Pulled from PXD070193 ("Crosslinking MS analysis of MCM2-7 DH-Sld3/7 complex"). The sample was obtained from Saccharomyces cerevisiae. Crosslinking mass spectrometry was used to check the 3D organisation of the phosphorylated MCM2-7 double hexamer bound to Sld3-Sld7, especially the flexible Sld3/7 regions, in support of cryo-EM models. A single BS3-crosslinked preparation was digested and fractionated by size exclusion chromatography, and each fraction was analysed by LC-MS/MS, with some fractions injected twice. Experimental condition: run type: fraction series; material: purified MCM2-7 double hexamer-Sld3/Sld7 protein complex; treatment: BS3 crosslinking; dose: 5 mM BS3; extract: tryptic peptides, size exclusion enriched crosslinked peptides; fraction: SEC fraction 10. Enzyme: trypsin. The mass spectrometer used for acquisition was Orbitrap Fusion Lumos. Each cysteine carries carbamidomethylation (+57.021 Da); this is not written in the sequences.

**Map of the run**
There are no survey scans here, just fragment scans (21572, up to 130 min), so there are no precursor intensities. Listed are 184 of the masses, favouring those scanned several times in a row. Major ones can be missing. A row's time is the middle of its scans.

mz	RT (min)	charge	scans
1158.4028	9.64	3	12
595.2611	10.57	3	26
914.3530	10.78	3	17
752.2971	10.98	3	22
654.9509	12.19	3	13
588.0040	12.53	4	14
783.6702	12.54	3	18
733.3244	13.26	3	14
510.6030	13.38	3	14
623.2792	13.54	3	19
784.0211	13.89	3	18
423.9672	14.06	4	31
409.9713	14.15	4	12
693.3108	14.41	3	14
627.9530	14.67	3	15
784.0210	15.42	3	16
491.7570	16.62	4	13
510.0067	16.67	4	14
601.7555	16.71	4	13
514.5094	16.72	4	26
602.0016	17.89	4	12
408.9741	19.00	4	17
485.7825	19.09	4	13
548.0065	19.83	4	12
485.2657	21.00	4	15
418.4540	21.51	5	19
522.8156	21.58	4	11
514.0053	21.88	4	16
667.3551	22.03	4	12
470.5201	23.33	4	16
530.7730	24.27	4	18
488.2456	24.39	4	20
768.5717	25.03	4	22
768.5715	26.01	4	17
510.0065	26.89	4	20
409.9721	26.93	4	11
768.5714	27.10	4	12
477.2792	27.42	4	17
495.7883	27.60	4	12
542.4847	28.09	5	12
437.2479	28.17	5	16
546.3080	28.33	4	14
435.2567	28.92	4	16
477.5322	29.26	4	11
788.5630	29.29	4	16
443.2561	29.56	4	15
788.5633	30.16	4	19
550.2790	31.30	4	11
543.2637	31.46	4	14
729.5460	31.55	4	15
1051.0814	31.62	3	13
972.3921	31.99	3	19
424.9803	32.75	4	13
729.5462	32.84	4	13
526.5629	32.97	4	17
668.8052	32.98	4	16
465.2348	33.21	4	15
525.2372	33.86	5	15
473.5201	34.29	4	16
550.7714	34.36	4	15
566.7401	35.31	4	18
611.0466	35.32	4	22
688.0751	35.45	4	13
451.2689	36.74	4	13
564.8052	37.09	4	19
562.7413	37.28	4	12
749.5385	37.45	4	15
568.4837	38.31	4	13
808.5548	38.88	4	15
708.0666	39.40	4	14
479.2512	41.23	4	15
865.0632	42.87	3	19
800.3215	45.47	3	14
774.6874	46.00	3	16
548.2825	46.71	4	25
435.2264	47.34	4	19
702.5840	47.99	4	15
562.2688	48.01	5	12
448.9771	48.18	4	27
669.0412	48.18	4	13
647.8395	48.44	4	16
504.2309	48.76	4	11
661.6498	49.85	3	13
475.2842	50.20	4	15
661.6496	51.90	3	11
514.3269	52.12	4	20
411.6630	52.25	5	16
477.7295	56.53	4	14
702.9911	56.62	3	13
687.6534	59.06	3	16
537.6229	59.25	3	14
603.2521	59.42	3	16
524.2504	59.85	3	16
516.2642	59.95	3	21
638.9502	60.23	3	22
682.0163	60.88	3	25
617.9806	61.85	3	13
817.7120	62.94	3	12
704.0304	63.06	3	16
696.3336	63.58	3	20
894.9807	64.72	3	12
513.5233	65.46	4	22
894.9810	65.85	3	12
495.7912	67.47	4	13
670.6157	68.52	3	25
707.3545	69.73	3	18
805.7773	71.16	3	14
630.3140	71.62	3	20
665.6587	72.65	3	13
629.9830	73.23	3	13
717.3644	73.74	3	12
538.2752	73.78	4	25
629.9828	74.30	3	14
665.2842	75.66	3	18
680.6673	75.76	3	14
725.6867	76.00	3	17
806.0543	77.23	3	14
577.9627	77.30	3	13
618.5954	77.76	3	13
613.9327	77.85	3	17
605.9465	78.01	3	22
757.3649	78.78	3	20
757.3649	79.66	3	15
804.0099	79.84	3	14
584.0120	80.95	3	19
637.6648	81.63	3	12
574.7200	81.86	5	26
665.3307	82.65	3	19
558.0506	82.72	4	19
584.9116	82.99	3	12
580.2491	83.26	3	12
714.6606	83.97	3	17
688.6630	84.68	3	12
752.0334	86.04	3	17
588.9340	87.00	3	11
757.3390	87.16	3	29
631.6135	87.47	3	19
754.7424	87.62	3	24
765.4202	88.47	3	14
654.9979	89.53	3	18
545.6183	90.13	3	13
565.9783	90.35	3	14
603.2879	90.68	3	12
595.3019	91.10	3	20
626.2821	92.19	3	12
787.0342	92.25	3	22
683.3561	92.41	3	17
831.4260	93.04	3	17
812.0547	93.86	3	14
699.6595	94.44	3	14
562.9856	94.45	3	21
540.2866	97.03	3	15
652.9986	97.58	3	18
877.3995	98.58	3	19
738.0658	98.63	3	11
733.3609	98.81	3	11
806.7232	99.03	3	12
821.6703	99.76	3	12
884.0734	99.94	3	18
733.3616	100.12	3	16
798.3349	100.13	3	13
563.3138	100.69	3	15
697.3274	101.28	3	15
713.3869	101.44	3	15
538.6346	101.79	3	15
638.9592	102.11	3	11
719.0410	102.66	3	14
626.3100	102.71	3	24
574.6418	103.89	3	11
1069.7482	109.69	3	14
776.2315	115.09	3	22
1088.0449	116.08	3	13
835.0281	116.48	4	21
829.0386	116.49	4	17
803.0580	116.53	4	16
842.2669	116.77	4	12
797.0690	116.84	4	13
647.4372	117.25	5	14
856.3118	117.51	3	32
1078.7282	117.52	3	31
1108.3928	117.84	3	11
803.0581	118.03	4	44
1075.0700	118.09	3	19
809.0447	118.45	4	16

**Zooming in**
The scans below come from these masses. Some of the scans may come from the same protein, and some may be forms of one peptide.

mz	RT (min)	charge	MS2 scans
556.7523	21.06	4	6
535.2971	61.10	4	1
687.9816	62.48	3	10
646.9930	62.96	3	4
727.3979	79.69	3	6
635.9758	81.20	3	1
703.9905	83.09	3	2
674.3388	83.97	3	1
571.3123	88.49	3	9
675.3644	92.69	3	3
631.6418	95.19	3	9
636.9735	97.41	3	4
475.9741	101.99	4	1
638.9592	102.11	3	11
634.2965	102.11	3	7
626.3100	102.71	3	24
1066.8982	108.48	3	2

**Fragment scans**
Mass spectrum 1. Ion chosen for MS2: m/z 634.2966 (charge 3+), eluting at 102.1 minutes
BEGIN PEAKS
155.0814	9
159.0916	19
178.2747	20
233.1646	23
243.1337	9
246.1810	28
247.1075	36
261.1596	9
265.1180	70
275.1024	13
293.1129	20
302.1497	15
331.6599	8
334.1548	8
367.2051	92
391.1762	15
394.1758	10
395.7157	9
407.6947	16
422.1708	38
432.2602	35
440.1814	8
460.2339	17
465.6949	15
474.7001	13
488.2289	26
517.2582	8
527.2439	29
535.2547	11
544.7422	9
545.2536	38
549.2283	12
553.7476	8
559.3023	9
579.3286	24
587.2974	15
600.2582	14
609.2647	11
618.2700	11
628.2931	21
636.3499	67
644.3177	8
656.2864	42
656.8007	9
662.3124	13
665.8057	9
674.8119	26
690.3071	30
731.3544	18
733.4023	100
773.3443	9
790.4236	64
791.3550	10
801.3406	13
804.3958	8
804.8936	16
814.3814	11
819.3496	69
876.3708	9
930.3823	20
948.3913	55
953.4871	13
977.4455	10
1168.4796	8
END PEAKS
Matched peaks: 246.1810 (y2 +VK); 432.2602 (y3 +W); 579.3286 (y4 +F); 636.3499 (y5 +G); 733.4023 (y6 +P); 367.2051 (y6^2+); 790.4236 (y7 +G); 395.7157 (y7^2+); 953.4871 (y8 +Y); 553.7476 (y9^2+ +E[+23.9581]); 618.2700 (y10^2+ +E); 674.8119 (y11^2+ +L); 731.3544 (y12^2+ +L); 804.8936 (y13^2+ +F); 293.1129 (b2 +EY); 440.1814 (b3 +F); 948.3913 (b7); 1168.4796 (b9 +YG); 544.7422 (y9-18^2+); 609.2647 (y10-18^2+); 665.8057 (y11-18^2+); 275.1024 (b2-18); 422.1708 (b3-18); 535.2547 (b4-18); 930.3823 (b7-18); 265.1180 (a2); 628.2931 (p-18^3+); 155.0814 (internal GP); 233.1646 (internal FL-28); 243.1337 (internal LE); 261.1596 (internal FL); 302.1497 (internal PGF); 334.1548 (internal FW); 391.1762 (internal GFW); 488.2289 (internal PGFW); 587.2974 (internal PGFWV); 159.0916 (W immonium)
ID: EYFLLEEYGPGFWVK, carrying an aluminium ion in place of three protons (+23.958 Da) at an undetermined site [highly likely]
Protein: DNA replication regulator SLD3 (SLD3, P53135)

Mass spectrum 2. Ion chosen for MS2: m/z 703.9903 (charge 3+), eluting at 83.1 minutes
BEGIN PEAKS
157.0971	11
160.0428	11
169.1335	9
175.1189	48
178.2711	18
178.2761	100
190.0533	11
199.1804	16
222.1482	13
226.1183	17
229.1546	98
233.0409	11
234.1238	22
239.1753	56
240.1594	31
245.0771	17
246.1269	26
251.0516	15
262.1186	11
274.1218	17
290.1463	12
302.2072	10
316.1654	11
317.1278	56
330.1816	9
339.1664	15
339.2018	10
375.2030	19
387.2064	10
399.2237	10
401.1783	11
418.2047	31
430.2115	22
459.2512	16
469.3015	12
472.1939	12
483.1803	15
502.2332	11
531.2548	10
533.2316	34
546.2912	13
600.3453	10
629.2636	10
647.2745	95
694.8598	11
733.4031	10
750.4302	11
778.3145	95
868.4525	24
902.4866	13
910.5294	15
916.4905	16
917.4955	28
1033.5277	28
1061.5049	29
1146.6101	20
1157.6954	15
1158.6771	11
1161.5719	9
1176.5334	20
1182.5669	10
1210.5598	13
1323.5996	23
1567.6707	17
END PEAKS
Matched peaks: no assignments
ID: none found

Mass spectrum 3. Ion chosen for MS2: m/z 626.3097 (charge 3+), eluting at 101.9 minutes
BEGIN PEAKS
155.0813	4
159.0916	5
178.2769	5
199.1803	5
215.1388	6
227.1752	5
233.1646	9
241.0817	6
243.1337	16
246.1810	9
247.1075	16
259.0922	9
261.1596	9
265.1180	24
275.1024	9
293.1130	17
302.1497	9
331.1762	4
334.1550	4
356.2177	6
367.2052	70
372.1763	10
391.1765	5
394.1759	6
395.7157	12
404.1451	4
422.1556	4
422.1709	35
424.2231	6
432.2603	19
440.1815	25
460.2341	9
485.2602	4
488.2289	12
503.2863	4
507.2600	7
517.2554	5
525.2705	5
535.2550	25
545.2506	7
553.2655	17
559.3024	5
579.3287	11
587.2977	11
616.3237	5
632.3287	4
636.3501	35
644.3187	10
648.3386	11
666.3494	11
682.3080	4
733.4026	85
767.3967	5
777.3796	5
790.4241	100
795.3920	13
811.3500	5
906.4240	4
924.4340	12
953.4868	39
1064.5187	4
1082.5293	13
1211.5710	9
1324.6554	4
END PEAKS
Compared with scan 1, the neutral mass is about 23.96 Da lighter. Shared peaks include that scan's y3, y4, y5, y6, y6^2+, y7, y7^2+ and y8. Moved by the same mass: that scan's b7 to 924.4340.
Matched peaks: 246.1810 (y2 +VK); 432.2603 (y3 +W); 579.3287 (y4 +F); 636.3501 (y5 +G); 733.4026 (y6 +P); 367.2052 (y6^2+); 790.4241 (y7 +G); 395.7157 (y7^2+); 953.4868 (y8 +Y); 1082.5293 (y9 +E); 1211.5710 (y10 +E); 1324.6554 (y11 +L); 293.1130 (b2 +EY); 440.1815 (b3 +F); 553.2655 (b4 +L); 666.3494 (b5 +L); 795.3920 (b6 +E); 924.4340 (b7 +E); 1064.5187 (y9-18); 275.1024 (b2-18); 422.1709 (b3-18); 535.2550 (b4-18); 648.3386 (b5-18); 777.3796 (b6-18); 906.4240 (b7-18); 265.1180 (a2); 525.2705 (a4); 767.3967 (a6); 155.0813 (internal GP); 199.1803 (internal LL-28); 215.1388 (internal LE-28); 227.1752 (internal LL); 233.1646 (internal FL-28); 241.0817 (internal EE-18); 243.1337 (internal LE); 259.0922 (internal EE); 261.1596 (internal FL); 302.1497 (internal PGF); 334.1550 (internal FW); 356.2177 (internal LLE); 372.1763 (internal LEE); 391.1765 (internal GFW); 404.1451 (internal EEY-18); 422.1556 (internal EEY); 424.2231 (internal YFL); 485.2602 (internal LLEE); 488.2289 (internal PGFW); 503.2863 (internal FLLE); 587.2977 (internal PGFWV); 159.0916 (W immonium)
ID: EYFLLEEYGPGFWVK [almost certain]
Protein: DNA replication regulator SLD3 (SLD3, P53135)

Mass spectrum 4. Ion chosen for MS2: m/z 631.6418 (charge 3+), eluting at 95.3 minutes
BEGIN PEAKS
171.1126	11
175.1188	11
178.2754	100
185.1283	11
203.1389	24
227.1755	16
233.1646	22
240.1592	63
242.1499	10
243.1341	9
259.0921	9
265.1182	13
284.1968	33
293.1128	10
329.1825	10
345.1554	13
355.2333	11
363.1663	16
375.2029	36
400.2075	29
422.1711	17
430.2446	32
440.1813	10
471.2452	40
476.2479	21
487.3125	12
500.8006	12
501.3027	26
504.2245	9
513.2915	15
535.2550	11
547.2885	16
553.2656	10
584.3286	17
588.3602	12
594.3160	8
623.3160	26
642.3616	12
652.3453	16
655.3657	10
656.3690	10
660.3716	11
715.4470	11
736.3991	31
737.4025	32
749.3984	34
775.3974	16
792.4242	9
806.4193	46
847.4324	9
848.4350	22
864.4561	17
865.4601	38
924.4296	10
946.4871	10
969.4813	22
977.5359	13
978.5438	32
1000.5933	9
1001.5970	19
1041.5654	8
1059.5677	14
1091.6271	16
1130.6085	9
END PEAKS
Against scan 3, this peptide measures about 16.00 Da heavier. The peaks in common include that scan's b2, b3, b4 and b7. Moved by the same mass, divided by the ion's charge: scan 3's y5 to 652.3453, y6 to 749.3984, y6^2+ to 375.2029, y7 to 806.4193, y8 to 969.4813.
Matched peaks: 652.3453 (y5); 749.3984 (y6 +P); 375.2029 (y6^2+); 806.4193 (y7 +G); 969.4813 (y8 +Y); 293.1128 (b2 +EY); 440.1813 (b3 +F); 553.2656 (b4 +L); 924.4296 (b7 +LEE); 430.2446 (y3-18); 422.1711 (b3-18); 535.2550 (b4-18); 265.1182 (a2)
ID: EYFLLEEYGPGFW[+15.9949]VK [more likely than not]
Protein: DNA replication regulator SLD3 (SLD3, P53135), if the peptide is right

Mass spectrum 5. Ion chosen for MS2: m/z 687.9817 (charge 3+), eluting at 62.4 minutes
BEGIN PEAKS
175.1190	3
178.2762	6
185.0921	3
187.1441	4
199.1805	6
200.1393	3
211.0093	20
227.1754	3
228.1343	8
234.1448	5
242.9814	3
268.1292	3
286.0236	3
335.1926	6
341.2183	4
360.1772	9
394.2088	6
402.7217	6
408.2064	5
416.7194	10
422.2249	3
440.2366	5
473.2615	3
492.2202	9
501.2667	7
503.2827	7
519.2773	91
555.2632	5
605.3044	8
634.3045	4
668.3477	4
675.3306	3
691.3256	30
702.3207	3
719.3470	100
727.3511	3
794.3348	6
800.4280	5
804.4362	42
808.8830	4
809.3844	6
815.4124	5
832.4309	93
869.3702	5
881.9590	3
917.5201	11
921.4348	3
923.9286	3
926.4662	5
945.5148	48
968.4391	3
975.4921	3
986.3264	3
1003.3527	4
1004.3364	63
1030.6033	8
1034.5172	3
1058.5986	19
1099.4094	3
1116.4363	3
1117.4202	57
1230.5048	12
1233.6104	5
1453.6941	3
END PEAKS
Matched peaks: no assignments
ID: unknown

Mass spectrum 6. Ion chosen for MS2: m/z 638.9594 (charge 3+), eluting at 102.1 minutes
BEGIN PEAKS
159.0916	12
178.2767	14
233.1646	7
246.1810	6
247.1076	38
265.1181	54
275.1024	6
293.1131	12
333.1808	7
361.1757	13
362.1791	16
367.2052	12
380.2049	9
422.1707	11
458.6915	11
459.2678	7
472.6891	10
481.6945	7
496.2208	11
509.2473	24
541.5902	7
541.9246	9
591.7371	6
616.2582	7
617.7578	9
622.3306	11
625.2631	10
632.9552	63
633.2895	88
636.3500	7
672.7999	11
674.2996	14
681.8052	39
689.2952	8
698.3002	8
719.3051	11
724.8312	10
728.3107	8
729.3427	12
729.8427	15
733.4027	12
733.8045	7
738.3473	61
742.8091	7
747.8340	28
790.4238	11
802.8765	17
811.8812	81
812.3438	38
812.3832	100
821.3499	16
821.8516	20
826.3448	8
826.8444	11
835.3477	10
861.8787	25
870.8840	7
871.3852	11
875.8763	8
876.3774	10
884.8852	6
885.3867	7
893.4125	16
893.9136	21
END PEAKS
Against scan 3, the neutral mass is about 37.95 Da heavier. Recurring here: that scan's b2, y2, y5, y6, y6^2+ and y7.
Matched peaks: 246.1810 (y2 +VK); 636.3500 (y5 +GFW); 733.4027 (y6 +P); 367.2052 (y6^2+); 790.4238 (y7 +G); 625.2631 (y10^2+ +E[+37.9469]EY); 681.8052 (y11^2+ +L); 738.3473 (y12^2+ +L); 811.8812 (y13^2+ +F); 541.5902 (y13^3+); 893.4125 (y14^2+ +Y); 293.1131 (b2 +EY); 616.2582 (y10-18^2+); 672.7999 (y11-18^2+); 729.3427 (y12-18^2+); 802.8765 (y13-18^2+); 275.1024 (b2-18); 422.1707 (b3-18); 265.1181 (a2); 632.9552 (p-18^3+); 633.2895 (p-17^3+); 159.0916 (W immonium); 541.9246 (y13^3+ isotope); 729.8427 (y12-18^2+ isotope); 812.3832 (y13^2+ isotope); 893.9136 (y14^2+ isotope)
ID: EYFLLEEYGPGFWVK, carrying a calcium ion in place of two protons (+37.947 Da) at an undetermined site [highly likely]
Protein: DNA replication regulator SLD3 (SLD3, P53135)

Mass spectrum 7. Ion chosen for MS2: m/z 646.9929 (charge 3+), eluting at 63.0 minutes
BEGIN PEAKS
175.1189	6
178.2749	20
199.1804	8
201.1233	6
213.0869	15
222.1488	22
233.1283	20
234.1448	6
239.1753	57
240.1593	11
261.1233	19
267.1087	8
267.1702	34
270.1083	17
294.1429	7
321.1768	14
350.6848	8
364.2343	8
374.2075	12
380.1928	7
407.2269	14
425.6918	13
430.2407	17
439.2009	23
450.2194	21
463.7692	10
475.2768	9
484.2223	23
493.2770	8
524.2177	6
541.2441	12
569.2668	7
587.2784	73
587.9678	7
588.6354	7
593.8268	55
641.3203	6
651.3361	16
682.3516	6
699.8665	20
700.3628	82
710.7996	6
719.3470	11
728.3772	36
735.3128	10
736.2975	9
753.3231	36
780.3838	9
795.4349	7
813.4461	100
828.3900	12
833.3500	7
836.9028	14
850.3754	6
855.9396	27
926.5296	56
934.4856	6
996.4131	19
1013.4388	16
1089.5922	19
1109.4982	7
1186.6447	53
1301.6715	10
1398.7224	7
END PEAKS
Matched peaks: no assignments
ID: no reliable match

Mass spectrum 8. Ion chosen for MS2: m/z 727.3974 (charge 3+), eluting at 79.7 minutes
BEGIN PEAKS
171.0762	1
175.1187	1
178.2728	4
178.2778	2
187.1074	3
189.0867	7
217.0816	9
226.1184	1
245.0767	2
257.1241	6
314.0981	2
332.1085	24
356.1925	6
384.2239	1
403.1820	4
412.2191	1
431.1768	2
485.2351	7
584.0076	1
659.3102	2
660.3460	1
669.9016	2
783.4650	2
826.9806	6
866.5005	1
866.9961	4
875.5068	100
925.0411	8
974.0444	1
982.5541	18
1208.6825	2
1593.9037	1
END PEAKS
Matched peaks: 175.1187 (y1 +R); 669.9016 (y10^2+); 783.4650 (y12^2+ +NI); 826.9806 (y13^2+ +S); 875.5068 (y14^2+ +P); 925.0411 (y15^2+ +V); 982.5541 (y16^2+ +D); 217.0816 (b2 +SE); 332.1085 (b3 +D); 431.1768 (b4 +V); 1208.6825 (y9-17); 866.5005 (y14-18^2+); 866.9961 (y14-17^2+); 974.0444 (y16-17^2+); 314.0981 (b3-18); 189.0867 (a2); 403.1820 (a4); 245.0767 (internal ED); 257.1241 (internal QQ); 412.2191 (internal PSNI)
ID: SEDVPSNILQLLQQK[+42.0106]NRR [less likely]
Protein: DNA replication regulator SLD3 (SLD3, P53135), if the peptide is right

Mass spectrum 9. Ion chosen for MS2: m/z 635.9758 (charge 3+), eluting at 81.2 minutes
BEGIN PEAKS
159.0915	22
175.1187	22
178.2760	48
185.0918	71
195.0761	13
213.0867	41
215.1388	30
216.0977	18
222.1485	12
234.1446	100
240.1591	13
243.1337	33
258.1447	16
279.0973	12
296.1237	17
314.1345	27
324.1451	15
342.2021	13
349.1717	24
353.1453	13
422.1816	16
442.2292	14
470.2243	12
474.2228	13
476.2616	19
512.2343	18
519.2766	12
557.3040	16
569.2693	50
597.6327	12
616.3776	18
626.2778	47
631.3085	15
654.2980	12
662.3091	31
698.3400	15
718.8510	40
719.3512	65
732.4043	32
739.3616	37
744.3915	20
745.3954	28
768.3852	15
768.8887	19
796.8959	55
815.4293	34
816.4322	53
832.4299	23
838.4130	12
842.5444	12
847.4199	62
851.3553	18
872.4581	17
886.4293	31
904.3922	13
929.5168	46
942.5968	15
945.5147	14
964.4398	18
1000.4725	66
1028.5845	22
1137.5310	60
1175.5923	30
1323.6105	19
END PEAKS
Matched peaks: 234.1446 (y2 +SK); 349.1717 (y3 +D); 512.2343 (y4 +Y); 626.2778 (y5 +N); 739.3616 (y6 +L); 886.4293 (y7 +F); 1000.4725 (y8 +N); 1137.5310 (y9 +H); 569.2693 (y9^2+); 1323.6105 (y10 +W); 662.3091 (y10^2+); 718.8510 (y11^2+ +L); 768.3852 (y12^2+ +V); 796.8959 (y13^2+ +G); 847.4199 (y14^2+ +T); 597.6327 (y15^3+ +P); 213.0867 (b2 +DP); 314.1345 (b3 +T); 470.2243 (b5 +GV); 838.4130 (y14-18^2+); 195.0761 (b2-18); 296.1237 (b3-18); 353.1453 (b4-18); 185.0918 (a2); 442.2292 (a5); 258.1447 (internal TGV); 279.0973 (internal YD); 324.1451 (internal WH); 159.0915 (W immonium); 719.3512 (y11^2+ isotope); 768.8887 (y12^2+ isotope)
ID: DPTGVLWHNFLNYDSK [almost certain]
Protein: Ubiquitin carboxyl-terminal hydrolase 15 (UBP15, P50101)

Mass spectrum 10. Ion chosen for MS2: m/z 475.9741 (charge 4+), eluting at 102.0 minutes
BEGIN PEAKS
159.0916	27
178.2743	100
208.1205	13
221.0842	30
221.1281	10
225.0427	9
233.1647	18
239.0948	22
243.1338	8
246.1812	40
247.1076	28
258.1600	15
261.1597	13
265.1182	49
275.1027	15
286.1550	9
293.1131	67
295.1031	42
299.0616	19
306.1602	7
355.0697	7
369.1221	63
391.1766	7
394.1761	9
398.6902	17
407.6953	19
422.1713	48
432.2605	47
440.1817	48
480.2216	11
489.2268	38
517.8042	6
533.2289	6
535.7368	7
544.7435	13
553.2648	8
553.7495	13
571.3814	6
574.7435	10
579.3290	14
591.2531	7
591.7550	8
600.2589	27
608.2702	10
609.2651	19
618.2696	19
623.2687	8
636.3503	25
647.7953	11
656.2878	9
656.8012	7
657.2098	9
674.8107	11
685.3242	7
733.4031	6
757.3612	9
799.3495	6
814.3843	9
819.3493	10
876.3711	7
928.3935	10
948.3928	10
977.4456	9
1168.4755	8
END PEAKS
The same neutral mass and time as scan 1, whose y2, y3, y4, y5, y6, y9^2+, y10^2+ and y11^2+ recur. So it is probably the same peptide, although on its own this scan gives no match.
Matched peaks: no assignments
ID: unidentified

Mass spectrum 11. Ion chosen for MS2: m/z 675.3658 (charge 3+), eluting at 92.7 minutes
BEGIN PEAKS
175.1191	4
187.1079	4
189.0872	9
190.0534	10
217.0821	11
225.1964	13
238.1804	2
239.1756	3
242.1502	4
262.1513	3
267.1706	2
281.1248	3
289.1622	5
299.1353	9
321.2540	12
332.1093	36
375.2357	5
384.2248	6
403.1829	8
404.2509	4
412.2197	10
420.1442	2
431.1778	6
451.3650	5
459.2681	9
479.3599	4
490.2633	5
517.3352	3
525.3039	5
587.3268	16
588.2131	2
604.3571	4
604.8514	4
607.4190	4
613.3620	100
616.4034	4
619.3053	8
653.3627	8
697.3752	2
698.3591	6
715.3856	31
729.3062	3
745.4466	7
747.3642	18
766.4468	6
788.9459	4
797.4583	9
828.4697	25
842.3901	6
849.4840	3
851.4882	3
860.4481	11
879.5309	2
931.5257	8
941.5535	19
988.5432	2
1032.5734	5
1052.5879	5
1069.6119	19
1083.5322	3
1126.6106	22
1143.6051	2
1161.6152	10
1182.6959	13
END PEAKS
Matched peaks: 175.1191 (y1 +R); 289.1622 (y2 +N); 459.2681 (y3 +K[+42.0106]); 587.3268 (y4 +Q); 715.3856 (y5 +Q); 828.4697 (y6 +L); 941.5535 (y7 +L); 1069.6119 (y8 +Q); 1182.6959 (y9 +L); 797.4583 (y13^2+); 217.0821 (b2 +SE); 332.1093 (b3 +D); 431.1778 (b4 +V); 729.3062 (b7 +PSN); 842.3901 (b8 +I); 1083.5322 (b10 +LQ); 698.3591 (y5-17); 1052.5879 (y8-17); 788.9459 (y13-17^2+); 189.0872 (a2); 403.1829 (a4); 281.1248 (internal PSN-18); 299.1353 (internal PSN); 412.2197 (internal PSNI); 525.3039 (internal PSNIL); 653.3627 (internal PSNILQ)
ID: SEDVPSNILQLLQQK[+42.0106]NR [highly likely]
Protein: DNA replication regulator SLD3 (SLD3, P53135)

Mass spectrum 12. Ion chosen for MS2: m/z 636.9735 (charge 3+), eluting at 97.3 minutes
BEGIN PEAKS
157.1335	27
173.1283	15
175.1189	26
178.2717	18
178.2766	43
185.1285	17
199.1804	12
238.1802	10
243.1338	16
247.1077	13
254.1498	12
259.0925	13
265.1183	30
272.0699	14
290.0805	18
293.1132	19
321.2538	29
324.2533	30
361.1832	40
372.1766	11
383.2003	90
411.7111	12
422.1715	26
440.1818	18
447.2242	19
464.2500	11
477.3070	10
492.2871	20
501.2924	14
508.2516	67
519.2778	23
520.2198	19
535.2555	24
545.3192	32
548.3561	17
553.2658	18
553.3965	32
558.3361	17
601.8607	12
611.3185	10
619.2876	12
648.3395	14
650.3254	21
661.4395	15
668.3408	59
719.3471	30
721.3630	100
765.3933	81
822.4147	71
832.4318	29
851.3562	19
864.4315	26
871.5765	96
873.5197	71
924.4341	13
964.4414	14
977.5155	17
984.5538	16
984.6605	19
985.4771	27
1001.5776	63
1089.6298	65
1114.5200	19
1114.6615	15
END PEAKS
Compared with scan 3, the neutral mass is about 31.99 Da heavier. Shared peaks include that scan's b2, b3, b4 and b7. Shifted by that mass, divided by the ion's charge: that scan's y3 to 464.2500, y4 to 611.3185, y5 to 668.3408, y6 to 765.3933, y6^2+ to 383.2003.
Matched peaks: 464.2500 (y3 +W[+31.9898]VK); 611.3185 (y4 +F); 668.3408 (y5 +G); 765.3933 (y6 +P); 383.2003 (y6^2+); 822.4147 (y7 +G); 411.7111 (y7^2+); 985.4771 (y8 +Y); 1114.5200 (y9 +E); 293.1132 (b2 +EY); 440.1818 (b3 +F); 553.2658 (b4 +L); 924.4341 (b7 +LEE); 447.2242 (y3-17); 422.1715 (b3-18); 535.2555 (b4-18); 648.3395 (b5-18); 265.1183 (a2); 372.1766 (internal LEE); 520.2198 (internal PGFW[+31.9898]); 619.2876 (internal PGFW[+31.9898]V)
ID: EYFLLEEYGPGFW[+31.9898]VK [highly likely]
Protein: DNA replication regulator SLD3 (SLD3, P53135)

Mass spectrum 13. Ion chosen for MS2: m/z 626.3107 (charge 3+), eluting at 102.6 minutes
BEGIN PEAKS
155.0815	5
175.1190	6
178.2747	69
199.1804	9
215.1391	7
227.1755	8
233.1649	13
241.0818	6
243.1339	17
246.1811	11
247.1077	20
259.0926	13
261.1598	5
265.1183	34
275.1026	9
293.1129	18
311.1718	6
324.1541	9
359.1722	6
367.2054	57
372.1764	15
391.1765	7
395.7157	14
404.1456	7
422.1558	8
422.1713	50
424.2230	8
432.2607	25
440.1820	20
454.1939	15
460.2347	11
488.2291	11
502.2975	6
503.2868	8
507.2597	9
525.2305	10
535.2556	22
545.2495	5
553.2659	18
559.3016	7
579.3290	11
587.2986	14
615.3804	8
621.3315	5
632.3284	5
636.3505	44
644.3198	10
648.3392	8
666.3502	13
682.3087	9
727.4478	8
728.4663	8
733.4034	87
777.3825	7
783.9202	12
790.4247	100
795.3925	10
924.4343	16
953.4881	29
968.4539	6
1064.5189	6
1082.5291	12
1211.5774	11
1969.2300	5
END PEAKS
Same precursor as scan 3. Recurring here: scan 3's y5, y6, y6^2+, y7, y7^2+, y8, y9 and y10.
Matched peaks: 246.1811 (y2 +VK); 432.2607 (y3 +W); 579.3290 (y4 +F); 636.3505 (y5 +G); 733.4034 (y6 +P); 367.2054 (y6^2+); 790.4247 (y7 +G); 395.7157 (y7^2+); 953.4881 (y8 +Y); 1082.5291 (y9 +E); 1211.5774 (y10 +E); 293.1129 (b2 +EY); 440.1820 (b3 +F); 553.2659 (b4 +L); 666.3502 (b5 +L); 795.3925 (b6 +E); 924.4343 (b7 +E); 1064.5189 (y9-18); 275.1026 (b2-18); 422.1713 (b3-18); 535.2556 (b4-18); 648.3392 (b5-18); 777.3825 (b6-18); 265.1183 (a2); 155.0815 (internal GP); 199.1804 (internal LL-28); 215.1391 (internal LE-28); 227.1755 (internal LL); 233.1649 (internal FL-28); 241.0818 (internal EE-18); 243.1339 (internal LE); 259.0926 (internal EE); 261.1598 (internal FL); 359.1722 (internal GPGF); 372.1764 (internal LEE); 391.1765 (internal GFW); 404.1456 (internal EEY-18); 422.1558 (internal EEY); 424.2230 (internal YFL); 488.2291 (internal PGFW); 503.2868 (internal FLLE); 587.2986 (internal PGFWV)
ID: EYFLLEEYGPGFWVK [almost certain]
Protein: DNA replication regulator SLD3 (SLD3, P53135)

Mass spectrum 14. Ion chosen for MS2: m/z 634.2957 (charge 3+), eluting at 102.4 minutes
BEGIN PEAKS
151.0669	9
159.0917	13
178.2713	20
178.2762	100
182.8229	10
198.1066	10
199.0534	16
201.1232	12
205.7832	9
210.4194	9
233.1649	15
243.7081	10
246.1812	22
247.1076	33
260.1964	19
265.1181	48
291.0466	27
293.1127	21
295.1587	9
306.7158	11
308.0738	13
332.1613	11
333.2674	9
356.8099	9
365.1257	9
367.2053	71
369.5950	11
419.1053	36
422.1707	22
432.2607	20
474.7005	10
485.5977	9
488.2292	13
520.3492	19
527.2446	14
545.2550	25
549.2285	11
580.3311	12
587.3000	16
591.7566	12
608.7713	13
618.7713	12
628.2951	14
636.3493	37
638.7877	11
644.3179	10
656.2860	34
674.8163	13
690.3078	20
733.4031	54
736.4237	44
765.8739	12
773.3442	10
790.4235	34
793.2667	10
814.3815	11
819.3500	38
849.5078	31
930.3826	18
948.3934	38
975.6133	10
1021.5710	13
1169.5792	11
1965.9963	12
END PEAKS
The same precursor as scan 1 and at about the same time. A modification may sit on another residue here, which would move the fragments between the two sites. The peaks in common include scan 1's b7, y2, y3, y5, y6, y6^2+, y7 and y11^2+.
Matched peaks: 246.1812 (y2 +VK); 432.2607 (y3 +W); 636.3493 (y5 +GF); 733.4031 (y6 +P); 367.2053 (y6^2+); 790.4235 (y7 +G); 674.8163 (y11^2+); 293.1127 (b2 +EY); 819.3500 (b6); 948.3934 (b7 +E); 422.1707 (b3-18); 930.3826 (b7-18); 265.1181 (a2); 628.2951 (p-18^3+); 488.2292 (internal PGFW); 527.2446 (internal FLLE[+23.9581]); 587.3000 (internal PGFWV); 159.0917 (W immonium)
ID: EYFLLEEYGPGFWVK plus an aluminium ion in place of three protons (+23.958 Da), site not determined [highly likely]
Protein: DNA replication regulator SLD3 (SLD3, P53135)

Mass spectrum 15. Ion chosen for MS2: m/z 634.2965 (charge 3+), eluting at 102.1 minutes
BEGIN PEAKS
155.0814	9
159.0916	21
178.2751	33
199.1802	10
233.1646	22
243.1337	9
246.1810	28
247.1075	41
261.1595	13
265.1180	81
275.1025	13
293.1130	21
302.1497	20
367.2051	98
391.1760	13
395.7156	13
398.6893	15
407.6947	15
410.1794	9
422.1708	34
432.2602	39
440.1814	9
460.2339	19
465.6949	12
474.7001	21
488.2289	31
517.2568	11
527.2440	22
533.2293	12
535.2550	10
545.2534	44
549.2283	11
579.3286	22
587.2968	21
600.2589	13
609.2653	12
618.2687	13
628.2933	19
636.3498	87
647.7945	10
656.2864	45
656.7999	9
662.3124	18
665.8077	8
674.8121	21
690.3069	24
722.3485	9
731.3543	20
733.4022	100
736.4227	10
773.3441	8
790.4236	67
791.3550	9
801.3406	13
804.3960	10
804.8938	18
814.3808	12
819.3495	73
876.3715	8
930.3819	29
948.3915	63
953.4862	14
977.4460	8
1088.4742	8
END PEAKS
Same precursor as scan 1 and at about the same time. Shared peaks include that scan's y6^2+, y7, y7^2+, y8, y10^2+, y11^2+, y12^2+ and y13^2+.
Matched peaks: 246.1810 (y2 +VK); 432.2602 (y3 +W); 579.3286 (y4 +F); 636.3498 (y5 +G); 733.4022 (y6 +P); 367.2051 (y6^2+); 790.4236 (y7 +G); 395.7156 (y7^2+); 953.4862 (y8 +Y); 618.2687 (y10^2+ +EE[+23.9581]); 674.8121 (y11^2+ +L); 731.3543 (y12^2+ +L); 804.8938 (y13^2+ +F); 293.1130 (b2 +EY); 440.1814 (b3 +F); 948.3915 (b7); 1088.4742 (y9-18); 609.2653 (y10-18^2+); 665.8077 (y11-18^2+); 722.3485 (y12-18^2+); 275.1025 (b2-18); 422.1708 (b3-18); 535.2550 (b4-18); 930.3819 (b7-18); 265.1180 (a2); 628.2933 (p-18^3+); 155.0814 (internal GP); 233.1646 (internal FL-28); 243.1337 (internal LE); 261.1595 (internal FL); 302.1497 (internal PGF); 391.1760 (internal GFW); 488.2289 (internal PGFW); 587.2968 (internal PGFWV); 159.0916 (W immonium)
ID: EYFLLEEYGPGFWVK, carrying an aluminium ion in place of three protons (+23.958 Da) at an undetermined site [highly likely]
Protein: DNA replication regulator SLD3 (SLD3, P53135)

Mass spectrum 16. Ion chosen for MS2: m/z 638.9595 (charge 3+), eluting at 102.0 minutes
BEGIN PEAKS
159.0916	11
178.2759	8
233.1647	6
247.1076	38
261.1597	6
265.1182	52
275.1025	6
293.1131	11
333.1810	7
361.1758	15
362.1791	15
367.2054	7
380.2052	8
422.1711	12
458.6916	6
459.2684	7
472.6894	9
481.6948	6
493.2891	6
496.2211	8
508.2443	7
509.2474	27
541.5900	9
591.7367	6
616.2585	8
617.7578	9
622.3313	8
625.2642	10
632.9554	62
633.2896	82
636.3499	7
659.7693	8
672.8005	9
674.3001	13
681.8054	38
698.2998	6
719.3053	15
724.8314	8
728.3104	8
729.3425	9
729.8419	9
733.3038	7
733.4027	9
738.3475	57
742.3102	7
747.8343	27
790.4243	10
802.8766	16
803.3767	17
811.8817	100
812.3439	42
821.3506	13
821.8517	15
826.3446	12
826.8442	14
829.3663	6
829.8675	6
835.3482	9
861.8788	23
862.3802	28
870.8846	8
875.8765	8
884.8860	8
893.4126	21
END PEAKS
Same precursor as scan 6 and at about the same time. A modification may sit on another residue here, which would move the fragments between the two sites. Shared peaks include that scan's y6^2+, y7, y10^2+, y11^2+, y12^2+, y13^2+, y13^3+ and y14^2+.
Matched peaks: 636.3499 (y5); 733.4027 (y6 +P); 367.2054 (y6^2+); 790.4243 (y7 +G); 625.2642 (y10^2+ +EE[+37.9469]Y); 681.8054 (y11^2+ +L); 738.3475 (y12^2+ +L); 811.8817 (y13^2+ +F); 541.5900 (y13^3+); 893.4126 (y14^2+ +Y); 293.1131 (b2 +EY); 616.2585 (y10-18^2+); 672.8005 (y11-18^2+); 729.3425 (y12-18^2+); 802.8766 (y13-18^2+); 275.1025 (b2-18); 422.1711 (b3-18); 265.1182 (a2); 632.9554 (p-18^3+); 633.2896 (p-17^3+); 233.1647 (internal FL-28); 261.1597 (internal FL); 159.0916 (W immonium); 729.8419 (y12-18^2+ isotope); 803.3767 (y13-18^2+ isotope)
ID: EYFLLEEYGPGFWVK with a calcium ion in place of two protons (+37.947 Da) (unlocalised) [highly likely]
Protein: DNA replication regulator SLD3 (SLD3, P53135)

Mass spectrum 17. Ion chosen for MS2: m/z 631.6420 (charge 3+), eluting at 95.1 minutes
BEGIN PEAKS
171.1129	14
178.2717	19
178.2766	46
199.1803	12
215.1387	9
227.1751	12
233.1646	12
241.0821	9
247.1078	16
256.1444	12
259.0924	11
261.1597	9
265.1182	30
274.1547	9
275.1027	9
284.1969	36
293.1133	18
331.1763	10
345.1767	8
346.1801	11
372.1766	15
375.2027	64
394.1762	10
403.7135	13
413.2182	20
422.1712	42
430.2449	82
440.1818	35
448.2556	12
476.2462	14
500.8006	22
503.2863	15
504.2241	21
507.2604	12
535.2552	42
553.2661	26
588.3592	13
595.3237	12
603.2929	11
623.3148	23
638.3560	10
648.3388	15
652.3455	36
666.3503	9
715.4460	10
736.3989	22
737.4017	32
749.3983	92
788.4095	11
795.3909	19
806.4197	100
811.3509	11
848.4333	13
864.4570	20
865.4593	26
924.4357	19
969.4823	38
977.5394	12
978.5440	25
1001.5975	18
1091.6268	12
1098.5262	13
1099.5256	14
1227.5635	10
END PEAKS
Relative to scan 13, this peptide measures about 15.99 Da heavier. The peaks in common include that scan's b2, b3, b4, b5, b6 and b7. Shifted by that mass, divided by the ion's charge: that scan's y3 to 448.2556, y4 to 595.3237, y5 to 652.3455, y6 to 749.3983, y6^2+ to 375.2027.
Matched peaks: 448.2556 (y3 +W[+15.9949]VK); 595.3237 (y4 +F); 652.3455 (y5 +G); 749.3983 (y6 +P); 375.2027 (y6^2+); 806.4197 (y7 +G); 403.7135 (y7^2+); 969.4823 (y8 +Y); 1098.5262 (y9 +E); 1227.5635 (y10 +E); 293.1133 (b2 +EY); 440.1818 (b3 +F); 553.2661 (b4 +L); 666.3503 (b5 +L); 795.3909 (b6 +E); 924.4357 (b7 +E); 430.2449 (y3-18); 275.1027 (b2-18); 422.1712 (b3-18); 535.2552 (b4-18); 648.3388 (b5-18); 265.1182 (a2); 638.3560 (a5); 199.1803 (internal LL-28); 227.1751 (internal LL); 233.1646 (internal FL-28); 241.0821 (internal EE-18); 259.0924 (internal EE); 261.1597 (internal FL); 372.1766 (internal LEE); 503.2863 (internal FLLE); 504.2241 (internal PGFW[+15.9949]); 603.2929 (internal PGFW[+15.9949]V); 1099.5256 (y9 isotope)
ID: EYFLLEEYGPGFW[+15.9949]VK [more likely than not]
Protein: DNA replication regulator SLD3 (SLD3, P53135), if the peptide is right

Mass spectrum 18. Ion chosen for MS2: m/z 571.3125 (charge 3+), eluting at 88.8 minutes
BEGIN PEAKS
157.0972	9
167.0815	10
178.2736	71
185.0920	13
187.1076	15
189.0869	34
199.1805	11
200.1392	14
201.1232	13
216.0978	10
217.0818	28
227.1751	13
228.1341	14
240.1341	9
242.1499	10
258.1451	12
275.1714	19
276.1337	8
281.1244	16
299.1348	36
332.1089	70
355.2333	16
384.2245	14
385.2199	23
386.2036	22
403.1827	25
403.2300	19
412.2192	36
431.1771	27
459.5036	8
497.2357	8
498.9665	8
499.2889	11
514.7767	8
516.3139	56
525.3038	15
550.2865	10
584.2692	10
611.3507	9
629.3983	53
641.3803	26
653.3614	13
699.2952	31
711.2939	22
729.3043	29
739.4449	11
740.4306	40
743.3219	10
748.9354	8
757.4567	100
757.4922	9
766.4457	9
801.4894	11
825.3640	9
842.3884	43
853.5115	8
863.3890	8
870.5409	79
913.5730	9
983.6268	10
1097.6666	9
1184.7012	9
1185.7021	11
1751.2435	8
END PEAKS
Against scan 11, the neutral mass is about 312.16 Da lighter. The peaks in common include that scan's b2, b3, b4, b7 and b8. Moved by the same mass: scan 11's y4 to 275.1714 (y2 here), y5 to 403.2300 (y3 here), y6 to 516.3139 (y4 here), y7 to 629.3983 (y5 here), y8 to 757.4567 (y6 here).
Matched peaks: 275.1714 (y2 +QK); 403.2300 (y3 +Q); 516.3139 (y4 +L); 629.3983 (y5 +L); 757.4567 (y6 +Q); 870.5409 (y7 +L); 983.6268 (y8 +I); 1097.6666 (y9 +N); 1184.7012 (y10 +S); 641.3803 (y11^2+ +P); 217.0818 (b2 +SE); 332.1089 (b3 +D); 431.1771 (b4 +V); 729.3043 (b7 +PSN); 842.3884 (b8 +I); 258.1451 (y2-17); 385.2199 (y3-18); 386.2036 (y3-17); 499.2889 (y4-17); 740.4306 (y6-17); 853.5115 (y7-17); 711.2939 (b7-18); 825.3640 (b8-17); 189.0869 (a2); 403.1827 (a4); 157.0972 (internal PS-28); 167.0815 (internal PS-18); 185.0920 (internal PS); 199.1805 (internal IL-28); 200.1392 (internal NI-28); 227.1751 (internal IL); 228.1341 (internal NI); 242.1499 (internal LQ); 281.1244 (internal PSN-18); 299.1348 (internal PSN); 355.2333 (internal ILQ); 412.2192 (internal PSNI); 525.3038 (internal PSNIL); 653.3614 (internal PSNILQ); 1185.7021 (y10 isotope)
ID: SEDVPSNILQLLQQK [almost certain]
Protein: DNA replication regulator SLD3 (SLD3, P53135)

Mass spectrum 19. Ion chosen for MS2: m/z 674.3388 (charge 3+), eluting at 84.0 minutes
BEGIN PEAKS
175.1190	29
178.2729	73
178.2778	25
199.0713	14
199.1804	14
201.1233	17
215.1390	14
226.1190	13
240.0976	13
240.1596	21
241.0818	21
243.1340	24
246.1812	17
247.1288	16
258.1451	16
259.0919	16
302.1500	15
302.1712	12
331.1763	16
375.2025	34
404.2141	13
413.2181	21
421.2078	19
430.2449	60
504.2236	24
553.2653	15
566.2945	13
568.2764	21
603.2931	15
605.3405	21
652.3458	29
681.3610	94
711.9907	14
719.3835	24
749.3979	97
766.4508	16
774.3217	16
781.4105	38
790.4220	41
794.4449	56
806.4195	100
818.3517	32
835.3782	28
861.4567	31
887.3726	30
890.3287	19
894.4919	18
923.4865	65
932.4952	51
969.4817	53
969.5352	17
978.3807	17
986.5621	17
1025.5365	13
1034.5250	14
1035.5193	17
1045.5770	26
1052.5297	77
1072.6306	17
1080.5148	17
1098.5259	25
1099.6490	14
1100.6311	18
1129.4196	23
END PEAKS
Matched peaks: 246.1812 (y2 +VK); 652.3458 (y5 +GFW[+15.9949]); 749.3979 (y6 +P); 375.2025 (y6^2+); 806.4195 (y7 +G); 969.4817 (y8 +Y); 1098.5259 (y9 +E); 258.1451 (b2 +KE); 421.2078 (b3 +Y); 568.2764 (b4 +F); 681.3610 (b5 +L); 794.4449 (b6 +L); 923.4865 (b7 +E); 1052.5297 (b8 +E); 430.2449 (y3-18); 1080.5148 (y9-18); 1034.5250 (b8-18); 766.4508 (a6); 215.1390 (internal LE-28); 241.0818 (internal EE-18); 243.1340 (internal LE); 259.0919 (internal EE); 302.1500 (internal W[+15.9949]V); 504.2236 (internal PGFW[+15.9949]); 553.2653 (internal EYFL); 603.2931 (internal PGFW[+15.9949]V); 1035.5193 (b8-18 isotope)
ID: KEYFLLEEYGPGFW[+15.9949]VK [more likely than not]; KEYFLLEEYGP[+15.9949]GFWVK [less likely]
These differ only in where the modification sits.
Protein: DNA replication regulator SLD3 (SLD3, P53135), if the peptide is right

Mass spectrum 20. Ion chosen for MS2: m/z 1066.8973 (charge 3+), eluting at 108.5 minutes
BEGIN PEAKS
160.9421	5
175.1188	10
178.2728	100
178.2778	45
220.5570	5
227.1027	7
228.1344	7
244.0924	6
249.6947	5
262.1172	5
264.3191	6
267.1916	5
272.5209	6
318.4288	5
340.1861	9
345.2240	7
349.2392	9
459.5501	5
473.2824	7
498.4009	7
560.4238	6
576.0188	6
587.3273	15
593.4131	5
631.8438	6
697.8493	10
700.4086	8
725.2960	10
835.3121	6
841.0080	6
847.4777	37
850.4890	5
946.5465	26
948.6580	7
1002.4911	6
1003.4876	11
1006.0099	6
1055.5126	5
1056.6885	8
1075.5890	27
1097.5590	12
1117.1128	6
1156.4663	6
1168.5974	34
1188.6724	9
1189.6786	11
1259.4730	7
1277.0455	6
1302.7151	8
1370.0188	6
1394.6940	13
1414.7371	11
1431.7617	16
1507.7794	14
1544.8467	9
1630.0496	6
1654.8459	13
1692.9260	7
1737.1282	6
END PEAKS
Matched peaks: 175.1188 (y1 +R); 345.2240 (y3 +IG); 473.2824 (y4 +Q); 587.3273 (y5 +N); 700.4086 (y6 +I); 847.4777 (y7 +F); 946.5465 (y8 +V); 1075.5890 (y9 +E); 1188.6724 (y10 +L); 1302.7151 (y11 +N); 1431.7617 (y12 +E); 1544.8467 (y13 +I); 228.1344 (b2 +IN); 1097.5590 (b9); 1168.5974 (b10 +A); 1394.6940 (b12 +PE); 697.8493 (b12^2+); 1507.7794 (b13 +L); 1654.8459 (b14 +F); 1006.0099 (b17^2+ +IEN); 1414.7371 (y12-17); 227.1027 (internal PE); 244.0924 (internal EN); 340.1861 (internal PEL); 1189.6786 (y10 isotope)
ID: INLDILHDYAPELFIENLEVFINQIGR [almost certain]
Protein: Elongator complex protein 1 (IKI3, Q06706)

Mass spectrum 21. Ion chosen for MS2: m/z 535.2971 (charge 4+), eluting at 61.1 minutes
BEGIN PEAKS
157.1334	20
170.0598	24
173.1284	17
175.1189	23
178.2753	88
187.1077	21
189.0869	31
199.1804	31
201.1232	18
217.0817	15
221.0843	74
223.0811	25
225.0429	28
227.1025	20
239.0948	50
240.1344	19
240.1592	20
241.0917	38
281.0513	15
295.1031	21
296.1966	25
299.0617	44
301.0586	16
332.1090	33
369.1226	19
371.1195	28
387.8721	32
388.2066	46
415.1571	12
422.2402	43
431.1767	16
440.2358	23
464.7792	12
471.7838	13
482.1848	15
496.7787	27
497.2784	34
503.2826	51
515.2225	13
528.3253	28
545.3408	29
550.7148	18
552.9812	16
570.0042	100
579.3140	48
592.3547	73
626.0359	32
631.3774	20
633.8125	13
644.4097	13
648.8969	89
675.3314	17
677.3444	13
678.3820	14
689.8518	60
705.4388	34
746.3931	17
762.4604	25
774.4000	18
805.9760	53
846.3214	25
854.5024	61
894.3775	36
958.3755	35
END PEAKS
Relative to scan 18, the neutral mass is about 426.24 Da heavier. Shared peaks include that scan's b2, b3 and b4. Shifted by that mass, divided by the ion's charge: that scan's y11^2+ to 854.5024 (y14^2+ here).
Matched peaks: 175.1189 (y1 +R); 471.7838 (y7^2+); 528.3253 (y8^2+ +L); 592.3547 (y9^2+ +Q); 648.8969 (y10^2+ +L); 705.4388 (y11^2+ +I); 762.4604 (y12^2+ +N); 805.9760 (y13^2+ +S); 854.5024 (y14^2+ +P); 570.0042 (y14^3+); 217.0817 (b2 +SE); 332.1090 (b3 +D); 431.1767 (b4 +V); 189.0869 (a2)
ID: SEDVPSNILQLLQQKNRR [almost certain]
Protein: DNA replication regulator SLD3 (SLD3, P53135)

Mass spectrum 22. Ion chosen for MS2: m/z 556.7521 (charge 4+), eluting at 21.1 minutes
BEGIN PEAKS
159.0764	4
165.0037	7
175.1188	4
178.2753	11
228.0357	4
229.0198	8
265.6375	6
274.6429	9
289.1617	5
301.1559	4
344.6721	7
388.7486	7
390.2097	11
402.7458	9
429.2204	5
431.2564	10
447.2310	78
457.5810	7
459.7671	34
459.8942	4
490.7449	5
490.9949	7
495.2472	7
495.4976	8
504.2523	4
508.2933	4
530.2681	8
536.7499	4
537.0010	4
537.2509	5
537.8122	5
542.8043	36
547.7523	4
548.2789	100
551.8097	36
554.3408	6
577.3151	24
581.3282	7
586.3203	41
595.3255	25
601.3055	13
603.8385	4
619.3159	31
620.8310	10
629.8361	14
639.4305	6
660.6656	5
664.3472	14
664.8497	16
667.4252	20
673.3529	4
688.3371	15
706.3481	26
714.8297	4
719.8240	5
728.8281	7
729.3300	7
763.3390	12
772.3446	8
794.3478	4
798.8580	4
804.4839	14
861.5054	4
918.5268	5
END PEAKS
Matched peaks: no assignments
ID: not identified

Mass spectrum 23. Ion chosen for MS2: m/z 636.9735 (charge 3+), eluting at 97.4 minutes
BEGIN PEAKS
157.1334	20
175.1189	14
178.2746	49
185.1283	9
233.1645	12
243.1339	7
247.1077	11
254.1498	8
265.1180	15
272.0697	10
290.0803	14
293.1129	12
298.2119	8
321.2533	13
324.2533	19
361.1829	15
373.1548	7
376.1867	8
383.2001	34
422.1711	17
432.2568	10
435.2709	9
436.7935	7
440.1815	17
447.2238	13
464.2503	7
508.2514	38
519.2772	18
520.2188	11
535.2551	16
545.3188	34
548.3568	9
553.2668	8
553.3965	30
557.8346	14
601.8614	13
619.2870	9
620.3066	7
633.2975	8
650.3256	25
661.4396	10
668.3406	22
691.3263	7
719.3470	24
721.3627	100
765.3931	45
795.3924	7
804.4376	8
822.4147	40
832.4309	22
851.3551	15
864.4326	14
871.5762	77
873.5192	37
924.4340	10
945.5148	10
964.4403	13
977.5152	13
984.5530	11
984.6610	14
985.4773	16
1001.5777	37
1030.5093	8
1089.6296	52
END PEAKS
Same precursor as scan 12 and at about the same time. Recurring here: that scan's b4, b7, y3, y5, y6, y6^2+, y7 and y8.
Matched peaks: 464.2503 (y3 +W[+31.9898]VK); 668.3406 (y5 +GF); 765.3931 (y6 +P); 383.2001 (y6^2+); 822.4147 (y7 +G); 985.4773 (y8 +Y); 293.1129 (b2 +EY); 440.1815 (b3 +F); 553.2668 (b4 +L); 795.3924 (b6 +LE); 924.4340 (b7 +E); 447.2238 (y3-17); 422.1711 (b3-18); 535.2551 (b4-18); 265.1180 (a2); 520.2188 (internal PGFW[+31.9898]); 619.2870 (internal PGFW[+31.9898]V)
ID: EYFLLEEYGPGFW[+31.9898]VK [highly likely]
Protein: DNA replication regulator SLD3 (SLD3, P53135)

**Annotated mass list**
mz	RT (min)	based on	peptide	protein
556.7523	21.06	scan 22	unlabelled	-
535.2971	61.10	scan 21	SEDVPSNILQLLQQKNRR	SLD3
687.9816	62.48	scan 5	unlabelled	-
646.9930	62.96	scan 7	unlabelled	-
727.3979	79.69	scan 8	SEDVPSNILQLLQQK[+42.0106]NRR (only a guess)	SLD3, if the peptide is right
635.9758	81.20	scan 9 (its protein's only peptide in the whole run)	DPTGVLWHNFLNYDSK	UBP15 (rests on one peptide)
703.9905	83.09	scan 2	unlabelled	-
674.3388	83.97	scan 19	KEYFLLEEYGPGFW[+15.9949]VK (uncertain)	SLD3, if the peptide is right
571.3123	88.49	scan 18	SEDVPSNILQLLQQK	SLD3
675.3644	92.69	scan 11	SEDVPSNILQLLQQK[+42.0106]NR	SLD3
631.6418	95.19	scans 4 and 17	EYFLLEEYGPGFW[+15.9949]VK (uncertain)	SLD3, if the peptide is right
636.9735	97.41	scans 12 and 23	EYFLLEEYGPGFW[+31.9898]VK	SLD3
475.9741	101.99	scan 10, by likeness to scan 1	EYFLLEEYGPGFWVK plus an aluminium ion in place of three protons (+23.958 Da), site not determined	SLD3
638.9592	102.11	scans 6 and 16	EYFLLEEYGPGFWVK and a calcium ion in place of two protons (+37.947 Da), position not fixed by the fragments	SLD3
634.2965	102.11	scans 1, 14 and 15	EYFLLEEYGPGFWVK + an aluminium ion in place of three protons (+23.958 Da) (site open)	SLD3
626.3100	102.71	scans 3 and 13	EYFLLEEYGPGFWVK	SLD3
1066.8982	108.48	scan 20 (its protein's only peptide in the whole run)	INLDILHDYAPELFIENLEVFINQIGR	IKI3 (rests on one peptide)

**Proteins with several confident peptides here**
- Scans 1, 3, 6, 11, 12, 13, 14, 15, 16, 18, 21 and 23: 4 peptides of DNA replication regulator SLD3 (SLD3, P53135). These scans cover residues 29-46 and 58-72 of its 668 residues. Scans 4, 8, 17 and 19 may belong here too.